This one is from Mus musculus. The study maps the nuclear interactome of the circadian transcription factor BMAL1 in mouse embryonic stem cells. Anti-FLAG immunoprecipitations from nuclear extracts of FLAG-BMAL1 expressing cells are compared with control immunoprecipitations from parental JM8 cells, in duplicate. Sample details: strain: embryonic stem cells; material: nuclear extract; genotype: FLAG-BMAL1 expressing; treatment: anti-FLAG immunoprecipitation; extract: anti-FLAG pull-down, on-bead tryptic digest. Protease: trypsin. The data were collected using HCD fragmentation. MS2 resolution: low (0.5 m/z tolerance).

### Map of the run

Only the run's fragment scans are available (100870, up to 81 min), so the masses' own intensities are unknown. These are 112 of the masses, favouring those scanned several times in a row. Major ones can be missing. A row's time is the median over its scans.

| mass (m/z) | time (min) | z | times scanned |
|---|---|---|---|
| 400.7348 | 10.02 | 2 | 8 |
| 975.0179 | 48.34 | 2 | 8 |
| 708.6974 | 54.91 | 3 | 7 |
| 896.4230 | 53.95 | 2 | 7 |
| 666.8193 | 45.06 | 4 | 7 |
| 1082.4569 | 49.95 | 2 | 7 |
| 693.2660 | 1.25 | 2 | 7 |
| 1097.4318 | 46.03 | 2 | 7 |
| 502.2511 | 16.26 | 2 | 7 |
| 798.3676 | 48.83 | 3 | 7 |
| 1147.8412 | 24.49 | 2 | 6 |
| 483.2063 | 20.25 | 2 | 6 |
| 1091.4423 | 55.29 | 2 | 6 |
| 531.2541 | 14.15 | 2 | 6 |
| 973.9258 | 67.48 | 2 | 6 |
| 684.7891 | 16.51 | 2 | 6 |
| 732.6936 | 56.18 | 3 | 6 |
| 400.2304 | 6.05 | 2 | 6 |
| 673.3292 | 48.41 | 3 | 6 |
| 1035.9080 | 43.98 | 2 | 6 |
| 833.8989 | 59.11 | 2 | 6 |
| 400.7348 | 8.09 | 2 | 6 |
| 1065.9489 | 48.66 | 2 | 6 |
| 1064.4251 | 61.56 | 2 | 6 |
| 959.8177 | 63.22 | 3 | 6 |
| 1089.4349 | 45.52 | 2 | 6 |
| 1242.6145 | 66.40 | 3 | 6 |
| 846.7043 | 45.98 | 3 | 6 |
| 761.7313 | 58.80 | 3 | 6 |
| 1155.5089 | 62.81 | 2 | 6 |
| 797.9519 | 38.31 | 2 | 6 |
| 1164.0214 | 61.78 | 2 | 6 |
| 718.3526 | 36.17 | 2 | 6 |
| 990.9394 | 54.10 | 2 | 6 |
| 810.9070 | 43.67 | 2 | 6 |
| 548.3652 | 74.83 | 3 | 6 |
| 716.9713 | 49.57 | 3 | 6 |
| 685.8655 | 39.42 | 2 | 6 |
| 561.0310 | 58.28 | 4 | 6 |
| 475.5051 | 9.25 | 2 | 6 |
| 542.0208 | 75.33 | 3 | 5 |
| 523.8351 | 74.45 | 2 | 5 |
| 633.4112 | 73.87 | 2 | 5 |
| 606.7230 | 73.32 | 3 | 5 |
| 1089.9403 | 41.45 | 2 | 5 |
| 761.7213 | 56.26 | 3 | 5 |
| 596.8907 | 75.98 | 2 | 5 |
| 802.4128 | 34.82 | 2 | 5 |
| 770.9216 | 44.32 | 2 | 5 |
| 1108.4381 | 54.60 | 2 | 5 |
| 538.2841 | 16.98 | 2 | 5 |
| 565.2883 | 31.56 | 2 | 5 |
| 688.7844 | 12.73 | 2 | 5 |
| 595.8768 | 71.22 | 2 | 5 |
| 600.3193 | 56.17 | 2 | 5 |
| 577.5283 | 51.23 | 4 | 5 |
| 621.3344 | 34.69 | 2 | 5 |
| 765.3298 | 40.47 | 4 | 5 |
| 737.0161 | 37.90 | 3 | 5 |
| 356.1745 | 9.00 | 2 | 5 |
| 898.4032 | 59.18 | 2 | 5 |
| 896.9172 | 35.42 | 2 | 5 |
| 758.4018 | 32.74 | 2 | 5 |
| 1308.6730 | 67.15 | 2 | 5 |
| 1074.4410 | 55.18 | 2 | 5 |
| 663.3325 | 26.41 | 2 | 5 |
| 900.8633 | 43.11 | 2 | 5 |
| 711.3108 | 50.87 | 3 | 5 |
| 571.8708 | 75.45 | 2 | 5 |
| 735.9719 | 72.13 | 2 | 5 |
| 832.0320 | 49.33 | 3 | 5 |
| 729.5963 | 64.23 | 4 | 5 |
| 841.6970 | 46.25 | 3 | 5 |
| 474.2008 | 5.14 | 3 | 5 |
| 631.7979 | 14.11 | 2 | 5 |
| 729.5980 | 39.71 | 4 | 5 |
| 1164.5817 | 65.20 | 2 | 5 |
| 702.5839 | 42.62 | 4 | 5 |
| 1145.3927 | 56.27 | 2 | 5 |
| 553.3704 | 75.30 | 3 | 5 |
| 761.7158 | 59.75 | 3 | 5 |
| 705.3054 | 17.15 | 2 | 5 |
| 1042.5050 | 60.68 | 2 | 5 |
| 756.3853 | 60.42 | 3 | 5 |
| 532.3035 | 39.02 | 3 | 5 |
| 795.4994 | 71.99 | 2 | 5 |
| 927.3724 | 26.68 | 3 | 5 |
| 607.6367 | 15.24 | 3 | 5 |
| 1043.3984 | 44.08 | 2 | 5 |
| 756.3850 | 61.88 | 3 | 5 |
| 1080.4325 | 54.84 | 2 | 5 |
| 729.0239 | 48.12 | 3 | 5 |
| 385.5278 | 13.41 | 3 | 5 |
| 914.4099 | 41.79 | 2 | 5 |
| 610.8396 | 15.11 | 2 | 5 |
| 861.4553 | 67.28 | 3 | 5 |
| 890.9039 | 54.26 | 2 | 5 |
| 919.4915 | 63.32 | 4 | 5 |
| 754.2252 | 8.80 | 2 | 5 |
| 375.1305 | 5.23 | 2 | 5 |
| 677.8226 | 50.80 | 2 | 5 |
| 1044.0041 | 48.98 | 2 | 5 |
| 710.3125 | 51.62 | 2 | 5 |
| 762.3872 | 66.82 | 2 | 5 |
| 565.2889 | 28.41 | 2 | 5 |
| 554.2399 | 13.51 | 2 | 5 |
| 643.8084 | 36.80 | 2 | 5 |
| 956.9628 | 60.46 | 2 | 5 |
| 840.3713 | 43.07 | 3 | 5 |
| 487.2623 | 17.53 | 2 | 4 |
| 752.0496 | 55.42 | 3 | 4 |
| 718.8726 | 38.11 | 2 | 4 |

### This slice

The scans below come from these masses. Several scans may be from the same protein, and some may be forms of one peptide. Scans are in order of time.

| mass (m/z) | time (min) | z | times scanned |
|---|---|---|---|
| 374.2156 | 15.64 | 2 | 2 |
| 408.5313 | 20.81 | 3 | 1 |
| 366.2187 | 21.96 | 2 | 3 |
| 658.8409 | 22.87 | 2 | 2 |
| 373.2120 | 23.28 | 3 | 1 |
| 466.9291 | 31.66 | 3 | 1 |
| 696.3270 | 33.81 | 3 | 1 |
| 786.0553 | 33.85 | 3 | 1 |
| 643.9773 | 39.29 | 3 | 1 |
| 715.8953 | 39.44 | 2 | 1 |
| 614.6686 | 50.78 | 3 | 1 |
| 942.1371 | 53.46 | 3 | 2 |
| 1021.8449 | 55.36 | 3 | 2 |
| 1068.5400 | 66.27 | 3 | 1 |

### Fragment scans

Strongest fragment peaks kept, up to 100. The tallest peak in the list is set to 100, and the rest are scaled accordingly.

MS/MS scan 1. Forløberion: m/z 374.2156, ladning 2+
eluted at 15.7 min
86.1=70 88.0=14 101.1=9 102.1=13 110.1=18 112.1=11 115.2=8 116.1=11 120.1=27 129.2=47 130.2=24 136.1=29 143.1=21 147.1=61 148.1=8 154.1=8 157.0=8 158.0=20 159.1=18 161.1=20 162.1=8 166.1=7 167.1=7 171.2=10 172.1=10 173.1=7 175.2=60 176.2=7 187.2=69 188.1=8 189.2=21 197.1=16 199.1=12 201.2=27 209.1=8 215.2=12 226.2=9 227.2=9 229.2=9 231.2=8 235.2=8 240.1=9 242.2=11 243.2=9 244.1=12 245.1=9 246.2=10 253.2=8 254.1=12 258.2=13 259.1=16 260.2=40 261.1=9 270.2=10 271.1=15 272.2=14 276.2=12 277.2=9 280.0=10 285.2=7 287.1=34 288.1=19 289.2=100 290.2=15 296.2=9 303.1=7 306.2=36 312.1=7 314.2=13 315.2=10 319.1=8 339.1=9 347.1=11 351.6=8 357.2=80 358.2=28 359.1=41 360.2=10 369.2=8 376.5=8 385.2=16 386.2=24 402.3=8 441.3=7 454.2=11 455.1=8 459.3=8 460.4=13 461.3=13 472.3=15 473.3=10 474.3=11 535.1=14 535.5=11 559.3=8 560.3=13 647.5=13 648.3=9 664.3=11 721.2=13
Assigned peaks: {"imm(L/I)": 86.1, "y1-H2O": 129.2, "y1 or a2": 147.1, "b2-H2O": 157.0, "b2": 175.2, "y2-H2O": 242.2, "y2 or a3": 260.2, "b3-H2O": 270.2, "y5++": 287.1, "b3": 288.1, "b4": 359.1, "b4 M+1": 360.2, "y4": 460.4}
Peptide: SSLAELK
Certainty: 0.55
Alternatives: TSVALEK (0.15); EGTLSIK (0.05)
More than one sequence is compatible with the scan.

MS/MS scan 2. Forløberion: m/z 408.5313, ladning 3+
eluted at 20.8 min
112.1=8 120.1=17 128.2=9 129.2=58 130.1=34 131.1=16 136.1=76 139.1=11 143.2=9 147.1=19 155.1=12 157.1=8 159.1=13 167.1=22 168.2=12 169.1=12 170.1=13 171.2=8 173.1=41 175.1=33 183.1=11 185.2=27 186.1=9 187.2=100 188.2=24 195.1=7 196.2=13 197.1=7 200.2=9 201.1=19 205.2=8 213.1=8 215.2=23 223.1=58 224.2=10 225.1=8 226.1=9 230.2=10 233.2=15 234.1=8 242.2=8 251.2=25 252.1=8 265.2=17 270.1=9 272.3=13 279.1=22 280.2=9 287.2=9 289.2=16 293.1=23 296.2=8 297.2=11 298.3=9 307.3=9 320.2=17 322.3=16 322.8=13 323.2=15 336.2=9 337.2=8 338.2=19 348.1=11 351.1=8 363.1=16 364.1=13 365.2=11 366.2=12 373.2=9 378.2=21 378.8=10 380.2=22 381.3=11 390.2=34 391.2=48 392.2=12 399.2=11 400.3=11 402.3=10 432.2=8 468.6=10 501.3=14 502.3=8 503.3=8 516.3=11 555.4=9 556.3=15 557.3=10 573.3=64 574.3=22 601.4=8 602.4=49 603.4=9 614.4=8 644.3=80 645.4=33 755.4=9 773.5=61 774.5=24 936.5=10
Assigned peaks: {"imm(F)": 120.1, "imm(Y)": 136.1, "y1-H2O": 157.1, "a2": 173.1, "y1": 175.1, "b2-H2O": 183.1, "b2": 201.1, "b3-H2O": 270.1, "y5++": 287.2, "y2": 322.3, "y6++": 322.8, "y8++": 468.6, "y4": 516.3, "y5": 573.3, "y5 M+1": 574.3, "y6": 644.3, "y6 M+1": 645.4, "y7": 773.5, "y7 M+1": 774.5, "y8": 936.5}
Peptide: LSSYEAGGHFR
Certainty: 0.99
Alternatives: n/a

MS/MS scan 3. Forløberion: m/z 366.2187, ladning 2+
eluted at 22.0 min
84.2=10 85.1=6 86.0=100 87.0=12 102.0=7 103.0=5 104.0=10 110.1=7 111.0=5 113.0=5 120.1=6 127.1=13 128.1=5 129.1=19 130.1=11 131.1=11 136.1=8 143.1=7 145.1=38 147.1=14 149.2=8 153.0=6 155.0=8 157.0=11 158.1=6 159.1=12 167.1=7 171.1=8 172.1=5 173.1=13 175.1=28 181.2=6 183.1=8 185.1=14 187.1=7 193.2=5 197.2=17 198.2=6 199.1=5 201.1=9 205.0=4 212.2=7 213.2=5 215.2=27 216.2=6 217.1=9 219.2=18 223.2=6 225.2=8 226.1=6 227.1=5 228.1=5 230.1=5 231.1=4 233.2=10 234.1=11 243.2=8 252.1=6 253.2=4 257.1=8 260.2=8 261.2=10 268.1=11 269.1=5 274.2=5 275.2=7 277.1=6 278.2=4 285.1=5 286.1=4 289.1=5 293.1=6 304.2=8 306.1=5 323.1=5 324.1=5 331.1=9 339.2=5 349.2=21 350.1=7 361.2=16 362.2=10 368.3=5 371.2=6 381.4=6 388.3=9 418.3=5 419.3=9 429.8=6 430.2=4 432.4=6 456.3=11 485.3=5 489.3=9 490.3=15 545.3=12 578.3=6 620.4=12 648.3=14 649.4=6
Assigned peaks: no ion series assigned
Peptide: no confident match

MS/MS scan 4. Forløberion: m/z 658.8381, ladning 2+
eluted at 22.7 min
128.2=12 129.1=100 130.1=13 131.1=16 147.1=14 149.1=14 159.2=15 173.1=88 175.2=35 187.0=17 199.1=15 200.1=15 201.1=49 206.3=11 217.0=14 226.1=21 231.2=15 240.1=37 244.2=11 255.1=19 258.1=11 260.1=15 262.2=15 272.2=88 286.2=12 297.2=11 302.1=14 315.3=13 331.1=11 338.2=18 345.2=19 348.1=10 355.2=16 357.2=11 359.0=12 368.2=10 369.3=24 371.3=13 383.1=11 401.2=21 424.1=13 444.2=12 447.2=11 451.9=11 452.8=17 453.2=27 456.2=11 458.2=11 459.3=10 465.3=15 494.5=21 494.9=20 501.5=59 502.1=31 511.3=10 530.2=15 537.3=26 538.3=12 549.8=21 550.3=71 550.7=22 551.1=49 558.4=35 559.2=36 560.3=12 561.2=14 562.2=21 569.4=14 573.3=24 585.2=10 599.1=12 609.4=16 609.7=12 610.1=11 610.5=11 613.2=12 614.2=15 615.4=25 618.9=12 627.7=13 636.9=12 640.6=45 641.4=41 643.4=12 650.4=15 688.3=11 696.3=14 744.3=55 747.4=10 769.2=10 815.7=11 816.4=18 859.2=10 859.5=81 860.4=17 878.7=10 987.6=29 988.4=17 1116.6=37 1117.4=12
Assigned peaks: {"a2": 173.1, "y1": 175.2, "b2": 201.1, "y2": 272.2, "y3": 401.2, "b4": 458.2, "y8++": 494.5, "y4": 530.2, "y9++": 559.2, "b5": 573.3, "y10++": 615.4, "y5": 643.4, "y6": 744.3, "y7": 859.5, "y7 M+1": 860.4, "y8": 987.6, "y8 M+1": 988.4, "y9": 1116.6, "y9 M+1": 1117.4}
Peptide: SLEKDTLEEPR
Certainty: 0.99
Alternatives: n/a

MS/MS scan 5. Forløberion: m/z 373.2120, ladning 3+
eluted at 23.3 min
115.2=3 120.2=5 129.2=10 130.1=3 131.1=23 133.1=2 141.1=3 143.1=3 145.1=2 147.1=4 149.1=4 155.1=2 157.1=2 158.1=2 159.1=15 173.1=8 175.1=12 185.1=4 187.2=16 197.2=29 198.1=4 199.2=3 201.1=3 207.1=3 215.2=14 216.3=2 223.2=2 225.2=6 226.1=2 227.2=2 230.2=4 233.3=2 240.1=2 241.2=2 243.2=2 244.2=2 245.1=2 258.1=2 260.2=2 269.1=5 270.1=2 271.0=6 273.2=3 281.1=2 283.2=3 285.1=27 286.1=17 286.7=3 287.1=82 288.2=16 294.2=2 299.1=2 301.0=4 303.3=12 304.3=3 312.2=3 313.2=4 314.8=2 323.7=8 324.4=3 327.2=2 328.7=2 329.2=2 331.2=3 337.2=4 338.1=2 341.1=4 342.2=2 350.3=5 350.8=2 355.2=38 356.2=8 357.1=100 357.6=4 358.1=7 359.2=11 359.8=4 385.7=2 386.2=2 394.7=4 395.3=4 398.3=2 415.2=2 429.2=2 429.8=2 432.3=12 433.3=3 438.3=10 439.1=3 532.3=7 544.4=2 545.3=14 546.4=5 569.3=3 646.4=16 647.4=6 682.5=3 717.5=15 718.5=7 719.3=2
Assigned peaks: {"y1": 175.1, "a2": 215.2, "b2-H2O": 225.2, "b2": 243.2, "b6++": 287.1, "y2": 303.3, "b3-H2O": 312.2, "y6++": 359.2, "y3": 432.3, "y3 M+1": 433.3, "y8++": 438.3, "y4": 545.3, "y4 M+1": 546.4, "y5": 646.4, "y5 M+1": 647.4, "y6": 717.5, "y6 M+1": 718.5}
Peptide: ELSAATLEKR
Certainty: 0.99
Alternatives: n/a

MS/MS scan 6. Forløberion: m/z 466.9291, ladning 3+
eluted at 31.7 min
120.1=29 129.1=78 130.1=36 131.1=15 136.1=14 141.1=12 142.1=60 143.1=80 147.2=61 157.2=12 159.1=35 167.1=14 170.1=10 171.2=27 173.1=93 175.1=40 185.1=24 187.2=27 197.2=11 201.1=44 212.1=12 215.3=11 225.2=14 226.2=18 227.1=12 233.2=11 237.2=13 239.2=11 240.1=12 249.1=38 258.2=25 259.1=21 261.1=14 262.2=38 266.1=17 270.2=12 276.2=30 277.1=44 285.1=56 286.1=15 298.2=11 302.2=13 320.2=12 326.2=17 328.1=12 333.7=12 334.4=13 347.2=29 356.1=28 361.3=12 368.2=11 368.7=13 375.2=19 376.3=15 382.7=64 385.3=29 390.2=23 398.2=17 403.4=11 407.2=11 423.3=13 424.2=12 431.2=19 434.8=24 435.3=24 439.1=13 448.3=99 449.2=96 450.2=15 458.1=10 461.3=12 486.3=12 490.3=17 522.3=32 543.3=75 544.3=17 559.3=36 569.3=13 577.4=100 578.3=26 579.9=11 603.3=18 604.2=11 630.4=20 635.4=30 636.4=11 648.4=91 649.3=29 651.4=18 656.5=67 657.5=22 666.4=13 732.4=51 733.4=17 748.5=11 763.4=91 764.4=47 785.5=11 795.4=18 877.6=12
Assigned peaks: {"imm(F)": 120.1, "y1-H2O": 129.1, "y1": 147.2, "b4++": 226.2, "y2": 262.2, "b6++": 326.2, "y3": 375.2, "b7++": 382.7, "y11+++": 448.3, "y4 or b5": 522.3, "y9++": 543.3, "y5": 635.4, "y5 M+1": 636.4, "b6": 651.4, "y6": 748.5, "y7 or b8": 877.6}
Peptide: GKQHAEILFLDK
Certainty: 0.99
Alternatives: n/a

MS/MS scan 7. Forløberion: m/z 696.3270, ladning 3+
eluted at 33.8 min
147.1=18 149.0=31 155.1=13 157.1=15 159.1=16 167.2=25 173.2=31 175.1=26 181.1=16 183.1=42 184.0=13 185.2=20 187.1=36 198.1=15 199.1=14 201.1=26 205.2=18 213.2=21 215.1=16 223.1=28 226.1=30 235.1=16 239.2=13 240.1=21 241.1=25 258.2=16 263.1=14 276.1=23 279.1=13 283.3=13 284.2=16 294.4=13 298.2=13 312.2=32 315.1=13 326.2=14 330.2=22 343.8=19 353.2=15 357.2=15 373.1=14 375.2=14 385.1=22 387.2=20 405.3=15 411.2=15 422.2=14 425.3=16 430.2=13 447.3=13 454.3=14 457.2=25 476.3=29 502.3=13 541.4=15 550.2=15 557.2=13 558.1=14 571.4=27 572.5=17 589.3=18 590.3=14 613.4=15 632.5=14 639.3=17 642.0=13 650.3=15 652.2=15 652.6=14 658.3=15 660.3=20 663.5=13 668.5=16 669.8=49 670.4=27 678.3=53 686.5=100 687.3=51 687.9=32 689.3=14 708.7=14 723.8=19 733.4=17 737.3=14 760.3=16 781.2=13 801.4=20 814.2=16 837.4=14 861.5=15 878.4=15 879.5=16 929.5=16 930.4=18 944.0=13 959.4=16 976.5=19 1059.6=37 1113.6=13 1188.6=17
Assigned peaks: {"y1": 147.1, "a2": 173.2, "b2-H2O": 183.1, "b2": 201.1, "y2": 276.1, "b3-H2O": 312.2, "b3": 330.2, "y3-H2O": 387.2, "y3": 405.3, "y4": 476.3, "y5-H2O": 571.4, "y5": 589.3, "y6": 686.5, "y6 M+1": 687.3, "y7": 801.4, "y15++": 879.5, "y8": 930.4, "y16++": 944.0, "y9": 1059.6, "y10": 1188.6}
Peptide: EAELAQKEEEEDPLAEEK
Certainty: 0.99
Alternatives: n/a

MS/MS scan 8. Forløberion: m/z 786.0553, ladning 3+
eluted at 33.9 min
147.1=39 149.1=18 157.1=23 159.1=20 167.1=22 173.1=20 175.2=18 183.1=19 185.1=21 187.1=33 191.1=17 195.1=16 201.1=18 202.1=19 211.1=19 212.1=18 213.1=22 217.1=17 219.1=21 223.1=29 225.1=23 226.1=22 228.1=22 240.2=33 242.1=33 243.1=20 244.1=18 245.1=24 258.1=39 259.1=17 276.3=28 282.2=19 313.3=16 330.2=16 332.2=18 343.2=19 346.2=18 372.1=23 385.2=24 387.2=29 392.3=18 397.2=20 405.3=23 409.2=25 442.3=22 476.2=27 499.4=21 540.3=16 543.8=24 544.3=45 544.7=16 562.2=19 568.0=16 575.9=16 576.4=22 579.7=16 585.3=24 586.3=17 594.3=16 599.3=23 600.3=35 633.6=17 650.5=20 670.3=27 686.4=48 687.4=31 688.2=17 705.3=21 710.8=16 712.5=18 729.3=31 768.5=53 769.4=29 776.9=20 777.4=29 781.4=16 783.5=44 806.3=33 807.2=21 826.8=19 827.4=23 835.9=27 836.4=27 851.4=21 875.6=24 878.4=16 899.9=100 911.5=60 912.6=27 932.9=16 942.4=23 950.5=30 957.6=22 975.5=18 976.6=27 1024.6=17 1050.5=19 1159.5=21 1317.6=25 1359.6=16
Compared with scan 7, this peptide measures about 269.18 Da heavier. Recurring here: that scan's y1, y2, y3, y4 and y6. Moved by the same mass: that scan's b3 to 599.3 (b5 here).
Assigned peaks: {"y1": 147.1, "a2": 242.1, "y2-H2O": 258.1, "y2": 276.3, "y3-H2O": 387.2, "y3": 405.3, "a4": 442.3, "y4": 476.2, "b10++": 585.3, "b5": 599.3, "y6": 686.4, "b7": 783.5, "b14++": 835.9, "b15-H2O++": 875.6, "b8": 911.5, "b8 M+1": 912.6, "b17++": 976.6, "y11": 1317.6}
Peptide: LREAELAQKEEEEDPLAEEK
Certainty: 0.99
Alternatives: n/a

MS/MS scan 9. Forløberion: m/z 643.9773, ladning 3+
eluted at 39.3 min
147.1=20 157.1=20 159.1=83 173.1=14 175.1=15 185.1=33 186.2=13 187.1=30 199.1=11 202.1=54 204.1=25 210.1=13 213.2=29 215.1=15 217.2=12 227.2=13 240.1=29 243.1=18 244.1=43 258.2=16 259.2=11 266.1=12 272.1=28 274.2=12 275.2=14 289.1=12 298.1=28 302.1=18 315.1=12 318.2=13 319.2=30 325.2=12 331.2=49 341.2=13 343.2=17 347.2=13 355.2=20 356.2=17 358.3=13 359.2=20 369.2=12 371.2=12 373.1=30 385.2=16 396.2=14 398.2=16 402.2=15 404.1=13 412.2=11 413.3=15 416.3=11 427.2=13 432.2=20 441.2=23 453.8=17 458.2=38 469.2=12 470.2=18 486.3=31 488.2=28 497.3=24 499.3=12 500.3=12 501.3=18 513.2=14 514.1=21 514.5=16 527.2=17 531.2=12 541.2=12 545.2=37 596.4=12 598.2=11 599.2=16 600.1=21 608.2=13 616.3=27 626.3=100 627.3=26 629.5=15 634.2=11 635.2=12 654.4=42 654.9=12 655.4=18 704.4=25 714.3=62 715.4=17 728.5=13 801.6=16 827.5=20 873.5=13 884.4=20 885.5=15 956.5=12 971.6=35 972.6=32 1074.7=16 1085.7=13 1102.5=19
Assigned peaks: {"y1-H2O": 157.1, "y1": 175.1, "a2": 215.1, "b2": 243.1, "y2": 272.1, "b3-H2O": 385.2, "b4-H2O": 513.2, "y4 or b9-H2O++": 514.5, "b4": 531.2, "b5-H2O or y5-NH3": 626.3, "y6": 714.3, "y6 M+1": 715.4, "y7": 827.5, "y8": 884.4, "y8 M+1": 885.5, "b10": 1102.5}
Peptide: EIC[Carbamidomethyl]QLSNEAGIAENQPR picked at isotope +1
Certainty: 0.99
Alternatives: n/a

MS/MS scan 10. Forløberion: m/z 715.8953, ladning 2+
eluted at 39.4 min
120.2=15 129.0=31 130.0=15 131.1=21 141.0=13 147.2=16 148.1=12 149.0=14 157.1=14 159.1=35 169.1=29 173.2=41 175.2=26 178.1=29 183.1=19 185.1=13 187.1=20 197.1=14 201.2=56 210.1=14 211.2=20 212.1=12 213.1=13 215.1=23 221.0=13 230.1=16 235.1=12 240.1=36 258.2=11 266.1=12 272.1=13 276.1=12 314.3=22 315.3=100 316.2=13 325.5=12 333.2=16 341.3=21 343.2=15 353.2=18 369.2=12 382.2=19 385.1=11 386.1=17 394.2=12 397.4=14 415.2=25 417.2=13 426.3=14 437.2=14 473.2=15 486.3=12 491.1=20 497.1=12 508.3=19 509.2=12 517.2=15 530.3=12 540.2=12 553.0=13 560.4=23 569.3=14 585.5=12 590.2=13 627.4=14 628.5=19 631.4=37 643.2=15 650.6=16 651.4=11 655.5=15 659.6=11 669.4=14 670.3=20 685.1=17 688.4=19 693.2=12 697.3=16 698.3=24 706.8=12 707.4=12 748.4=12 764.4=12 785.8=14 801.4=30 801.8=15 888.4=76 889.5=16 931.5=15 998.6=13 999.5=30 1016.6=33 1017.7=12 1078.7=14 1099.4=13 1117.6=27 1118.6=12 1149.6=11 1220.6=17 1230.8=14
Assigned peaks: {"y1-H2O": 129.0, "y1": 147.2, "a2": 173.2, "b2-H2O": 183.1, "b2": 201.2, "b3": 314.3, "y3": 315.3, "b4-H2O": 397.4, "b4": 415.2, "y5": 473.2, "y6": 560.4, "y7": 631.4, "b7-H2O": 669.4, "y9": 801.4, "y10": 888.4, "y10 M+1": 889.5, "y11-H2O": 998.6, "y11-NH3": 999.5, "y11": 1016.6, "y11 M+1": 1017.7, "y12": 1117.6, "y12 M+1": 1118.6, "y13": 1230.8}
Peptide: SLLTQSGLASSAPAK
Certainty: 0.99
Alternatives: n/a

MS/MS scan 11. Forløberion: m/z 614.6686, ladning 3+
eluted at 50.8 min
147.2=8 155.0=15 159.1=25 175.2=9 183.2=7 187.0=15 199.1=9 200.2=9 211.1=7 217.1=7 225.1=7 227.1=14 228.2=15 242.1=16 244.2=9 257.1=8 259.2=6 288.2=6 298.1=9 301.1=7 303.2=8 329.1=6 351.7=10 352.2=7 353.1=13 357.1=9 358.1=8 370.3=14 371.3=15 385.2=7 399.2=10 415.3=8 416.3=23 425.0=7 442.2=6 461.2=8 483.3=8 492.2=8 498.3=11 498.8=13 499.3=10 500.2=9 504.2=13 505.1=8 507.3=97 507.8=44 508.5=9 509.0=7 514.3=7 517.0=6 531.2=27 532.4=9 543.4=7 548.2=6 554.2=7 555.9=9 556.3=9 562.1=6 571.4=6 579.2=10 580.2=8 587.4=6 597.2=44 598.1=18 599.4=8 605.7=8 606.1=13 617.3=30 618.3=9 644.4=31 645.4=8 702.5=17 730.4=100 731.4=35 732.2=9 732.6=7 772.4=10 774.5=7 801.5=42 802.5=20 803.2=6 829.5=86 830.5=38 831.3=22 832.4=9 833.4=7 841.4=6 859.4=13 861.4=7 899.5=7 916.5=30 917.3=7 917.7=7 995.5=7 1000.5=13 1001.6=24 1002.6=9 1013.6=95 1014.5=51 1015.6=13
Assigned peaks: {"y1": 175.2, "y2-H2O": 228.2, "b2": 288.2, "y3": 303.2, "y4-NH3": 399.2, "b7++": 415.3, "y4": 416.3, "b9++": 492.2, "b4": 504.2, "y10++": 507.3, "y5-NH3": 514.3, "y5": 531.2, "y5 M+1": 532.4, "b5": 617.3, "b5 M+1": 618.3, "y6": 644.4, "y6 M+1": 645.4, "b6": 730.4, "b6 M+1": 731.4, "y7": 772.4, "a7": 801.5, "b7": 829.5, "b7 M+1": 830.5, "y8": 859.4, "y9-NH3": 899.5, "y9": 916.5, "y10-H2O": 995.5, "y10": 1013.6, "y10 M+1": 1014.5}
Peptide: MRSELLVPGSQLDLGAR
Certainty: 0.99
Alternatives: n/a

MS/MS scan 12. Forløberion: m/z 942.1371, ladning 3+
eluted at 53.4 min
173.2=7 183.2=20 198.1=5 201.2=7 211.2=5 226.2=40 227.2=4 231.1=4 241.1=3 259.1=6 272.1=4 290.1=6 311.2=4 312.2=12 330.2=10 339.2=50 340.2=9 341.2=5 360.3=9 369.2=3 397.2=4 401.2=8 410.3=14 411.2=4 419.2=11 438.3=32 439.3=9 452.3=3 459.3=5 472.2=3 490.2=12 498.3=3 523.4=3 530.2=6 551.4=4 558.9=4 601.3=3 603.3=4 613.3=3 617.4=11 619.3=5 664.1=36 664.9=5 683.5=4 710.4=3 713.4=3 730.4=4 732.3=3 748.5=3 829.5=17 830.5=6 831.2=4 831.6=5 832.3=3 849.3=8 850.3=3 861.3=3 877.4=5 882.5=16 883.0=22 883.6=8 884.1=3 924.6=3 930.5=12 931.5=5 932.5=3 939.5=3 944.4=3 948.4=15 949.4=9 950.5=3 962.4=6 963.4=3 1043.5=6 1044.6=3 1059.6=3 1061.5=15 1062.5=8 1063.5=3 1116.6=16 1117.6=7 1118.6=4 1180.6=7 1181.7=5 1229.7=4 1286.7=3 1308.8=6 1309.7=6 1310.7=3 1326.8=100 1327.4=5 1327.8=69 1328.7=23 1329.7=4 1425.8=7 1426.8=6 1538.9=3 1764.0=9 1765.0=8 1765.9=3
Assigned peaks: {"a2": 173.2, "b2-H2O": 183.2, "b2": 201.2, "b3-H2O": 312.2, "b3": 330.2, "y3": 360.3, "b4": 459.3, "y10++": 558.9, "b5-H2O": 601.3, "y5": 617.4, "b5": 619.3, "y12++": 664.1, "y13++": 713.4, "b6": 748.5, "y7": 829.5, "y7 M+1": 830.5, "a7": 849.3, "b7": 877.4, "y16++": 882.5, "y8": 930.5, "y8 M+1": 931.5, "b8": 948.4, "b8 M+1": 949.4, "b9-H2O": 1043.5, "b9-H2O M+1": 1044.6, "y9": 1059.6, "b9": 1061.5, "b9 M+1": 1062.5, "y10": 1116.6, "y10 M+1": 1117.6, "y11": 1229.7, "b11": 1286.7, "y12-H2O": 1308.8, "y12": 1326.8, "y13": 1425.8, "y13 M+1": 1426.8, "y14": 1538.9, "y16": 1764.0, "y16 M+1": 1765.0}
Peptide: VTEEC[Carbamidomethyl]EEAIPQLVPIGETPDKENVK
Certainty: 0.99
Alternatives: n/a

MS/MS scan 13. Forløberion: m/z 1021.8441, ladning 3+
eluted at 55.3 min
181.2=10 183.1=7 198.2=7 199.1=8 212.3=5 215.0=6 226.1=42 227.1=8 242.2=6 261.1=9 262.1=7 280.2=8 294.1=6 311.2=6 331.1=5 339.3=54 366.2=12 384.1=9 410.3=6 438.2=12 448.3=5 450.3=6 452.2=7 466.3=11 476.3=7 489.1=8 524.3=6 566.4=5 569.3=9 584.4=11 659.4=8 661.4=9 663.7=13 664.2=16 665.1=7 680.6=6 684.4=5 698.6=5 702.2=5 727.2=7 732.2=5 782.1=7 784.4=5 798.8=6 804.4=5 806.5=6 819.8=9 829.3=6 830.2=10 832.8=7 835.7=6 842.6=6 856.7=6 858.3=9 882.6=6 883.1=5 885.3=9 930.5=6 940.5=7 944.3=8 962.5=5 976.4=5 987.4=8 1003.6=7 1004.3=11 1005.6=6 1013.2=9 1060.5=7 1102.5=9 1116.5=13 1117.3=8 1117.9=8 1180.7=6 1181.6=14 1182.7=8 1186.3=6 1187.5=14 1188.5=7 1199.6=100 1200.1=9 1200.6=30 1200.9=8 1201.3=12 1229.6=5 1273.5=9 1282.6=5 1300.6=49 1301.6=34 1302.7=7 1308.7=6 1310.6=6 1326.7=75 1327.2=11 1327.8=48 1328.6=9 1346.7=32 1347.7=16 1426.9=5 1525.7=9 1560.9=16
Against scan 12, this peptide measures about 239.12 Da heavier. Recurring here: scan 12's y8, y12, y12++ and y16++. Shifted by that mass: that scan's b3 to 569.3 (b5 here), b5 to 858.3 (b7 here), b6 to 987.4 (b8 here), b8 to 1187.5 (b10 here), b9 to 1300.6 (b11 here).
Assigned peaks: {"a3": 311.2, "b3": 339.3, "b5": 569.3, "y12++": 664.2, "b14++": 819.8, "b7": 858.3, "y16++": 882.6, "y8": 930.5, "b8": 987.4, "b9 or y10": 1116.5, "b10": 1187.5, "b10 M+1": 1188.5, "b11-H2O": 1282.6, "b11": 1300.6, "b11 M+1": 1301.6, "y12-H2O": 1308.7, "y12": 1326.7, "b13": 1525.7}
Peptide: [Gln->pyro-Glu]-QKVTEEC[Carbamidomethyl]EEAIPQLVPIGETPDKENVK
Certainty: 0.99
Alternatives: n/a

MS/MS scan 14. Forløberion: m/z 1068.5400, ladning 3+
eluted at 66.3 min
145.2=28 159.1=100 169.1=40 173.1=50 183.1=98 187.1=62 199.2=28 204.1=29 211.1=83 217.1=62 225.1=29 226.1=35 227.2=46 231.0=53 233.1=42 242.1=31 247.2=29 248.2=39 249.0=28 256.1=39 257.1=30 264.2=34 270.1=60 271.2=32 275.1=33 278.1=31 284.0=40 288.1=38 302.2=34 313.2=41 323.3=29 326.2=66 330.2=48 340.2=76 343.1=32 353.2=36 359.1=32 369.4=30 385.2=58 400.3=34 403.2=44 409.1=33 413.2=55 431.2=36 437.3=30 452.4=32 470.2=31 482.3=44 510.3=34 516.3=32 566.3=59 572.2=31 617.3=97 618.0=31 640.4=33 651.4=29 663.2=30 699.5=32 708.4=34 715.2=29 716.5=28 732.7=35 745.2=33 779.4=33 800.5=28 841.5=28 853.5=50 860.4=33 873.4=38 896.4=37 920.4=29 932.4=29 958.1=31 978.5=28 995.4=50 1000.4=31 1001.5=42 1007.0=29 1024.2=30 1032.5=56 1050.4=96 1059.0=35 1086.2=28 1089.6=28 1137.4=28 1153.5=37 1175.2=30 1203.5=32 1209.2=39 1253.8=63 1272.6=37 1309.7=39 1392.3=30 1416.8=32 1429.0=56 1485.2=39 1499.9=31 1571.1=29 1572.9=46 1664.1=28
Assigned peaks: no ion series assigned
Peptide: unknown

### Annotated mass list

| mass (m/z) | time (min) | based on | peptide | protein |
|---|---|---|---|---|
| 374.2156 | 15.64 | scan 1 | SSLAELK (uncertain) | - |
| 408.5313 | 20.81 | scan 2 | LSSYEAGGHFR | Usp42 |
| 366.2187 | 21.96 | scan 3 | no label | - |
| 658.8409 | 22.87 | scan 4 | SLEKDTLEEPR | Usp42 |
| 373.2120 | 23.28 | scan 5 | ELSAATLEKR | Surf6 |
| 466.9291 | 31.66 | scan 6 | GKQHAEILFLDK | Apobec3 |
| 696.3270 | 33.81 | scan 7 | EAELAQKEEEEDPLAEEK | Zrsr2 |
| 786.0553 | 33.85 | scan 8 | LREAELAQKEEEEDPLAEEK | Zrsr2 |
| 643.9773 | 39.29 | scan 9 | EIC[Carbamidomethyl]QLSNEAGIAENQPR picked at isotope +1 | Pop1 |
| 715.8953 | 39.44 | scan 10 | SLLTQSGLASSAPAK | Rsl1d1 |
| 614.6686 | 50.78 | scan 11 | MRSELLVPGSQLDLGAR | Pop1 |
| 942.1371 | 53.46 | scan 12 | VTEEC[Carbamidomethyl]EEAIPQLVPIGETPDKENVK | Rsl1d1 |
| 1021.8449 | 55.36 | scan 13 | [Gln->pyro-Glu]-QKVTEEC[Carbamidomethyl]EEAIPQLVPIGETPDKENVK | Rsl1d1 |
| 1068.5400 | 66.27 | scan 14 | no label | - |

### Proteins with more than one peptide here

- Scans 2 and 4: 2 peptides of Ubiquitin carboxyl-terminal hydrolase 42 (Usp42, B2RQC2). These scans cover residues 1189-1199 and 1269-1279 of its 1324 residues.
- Scans 7 and 8: 2 peptides of U2 small nuclear ribonucleoprotein auxiliary factor 35 kDa subunit-related protein 2 (Zrsr2, Q62377). These scans cover residues 41-60 of its 462 residues.
- Scans 9 and 11: 2 peptides of Processing of 1, ribonuclease P/MRP family, (S. cerevisiae) (Pop1, Q8K205). These scans cover residues 605-621 and 779-795 of its 1045 residues.
- Scans 10, 12 and 13: 3 peptides of Ribosomal L1 domain-containing protein 1 (Rsl1d1, Q8BVY0). These scans cover residues 311-325 and 341-367 of its 452 residues.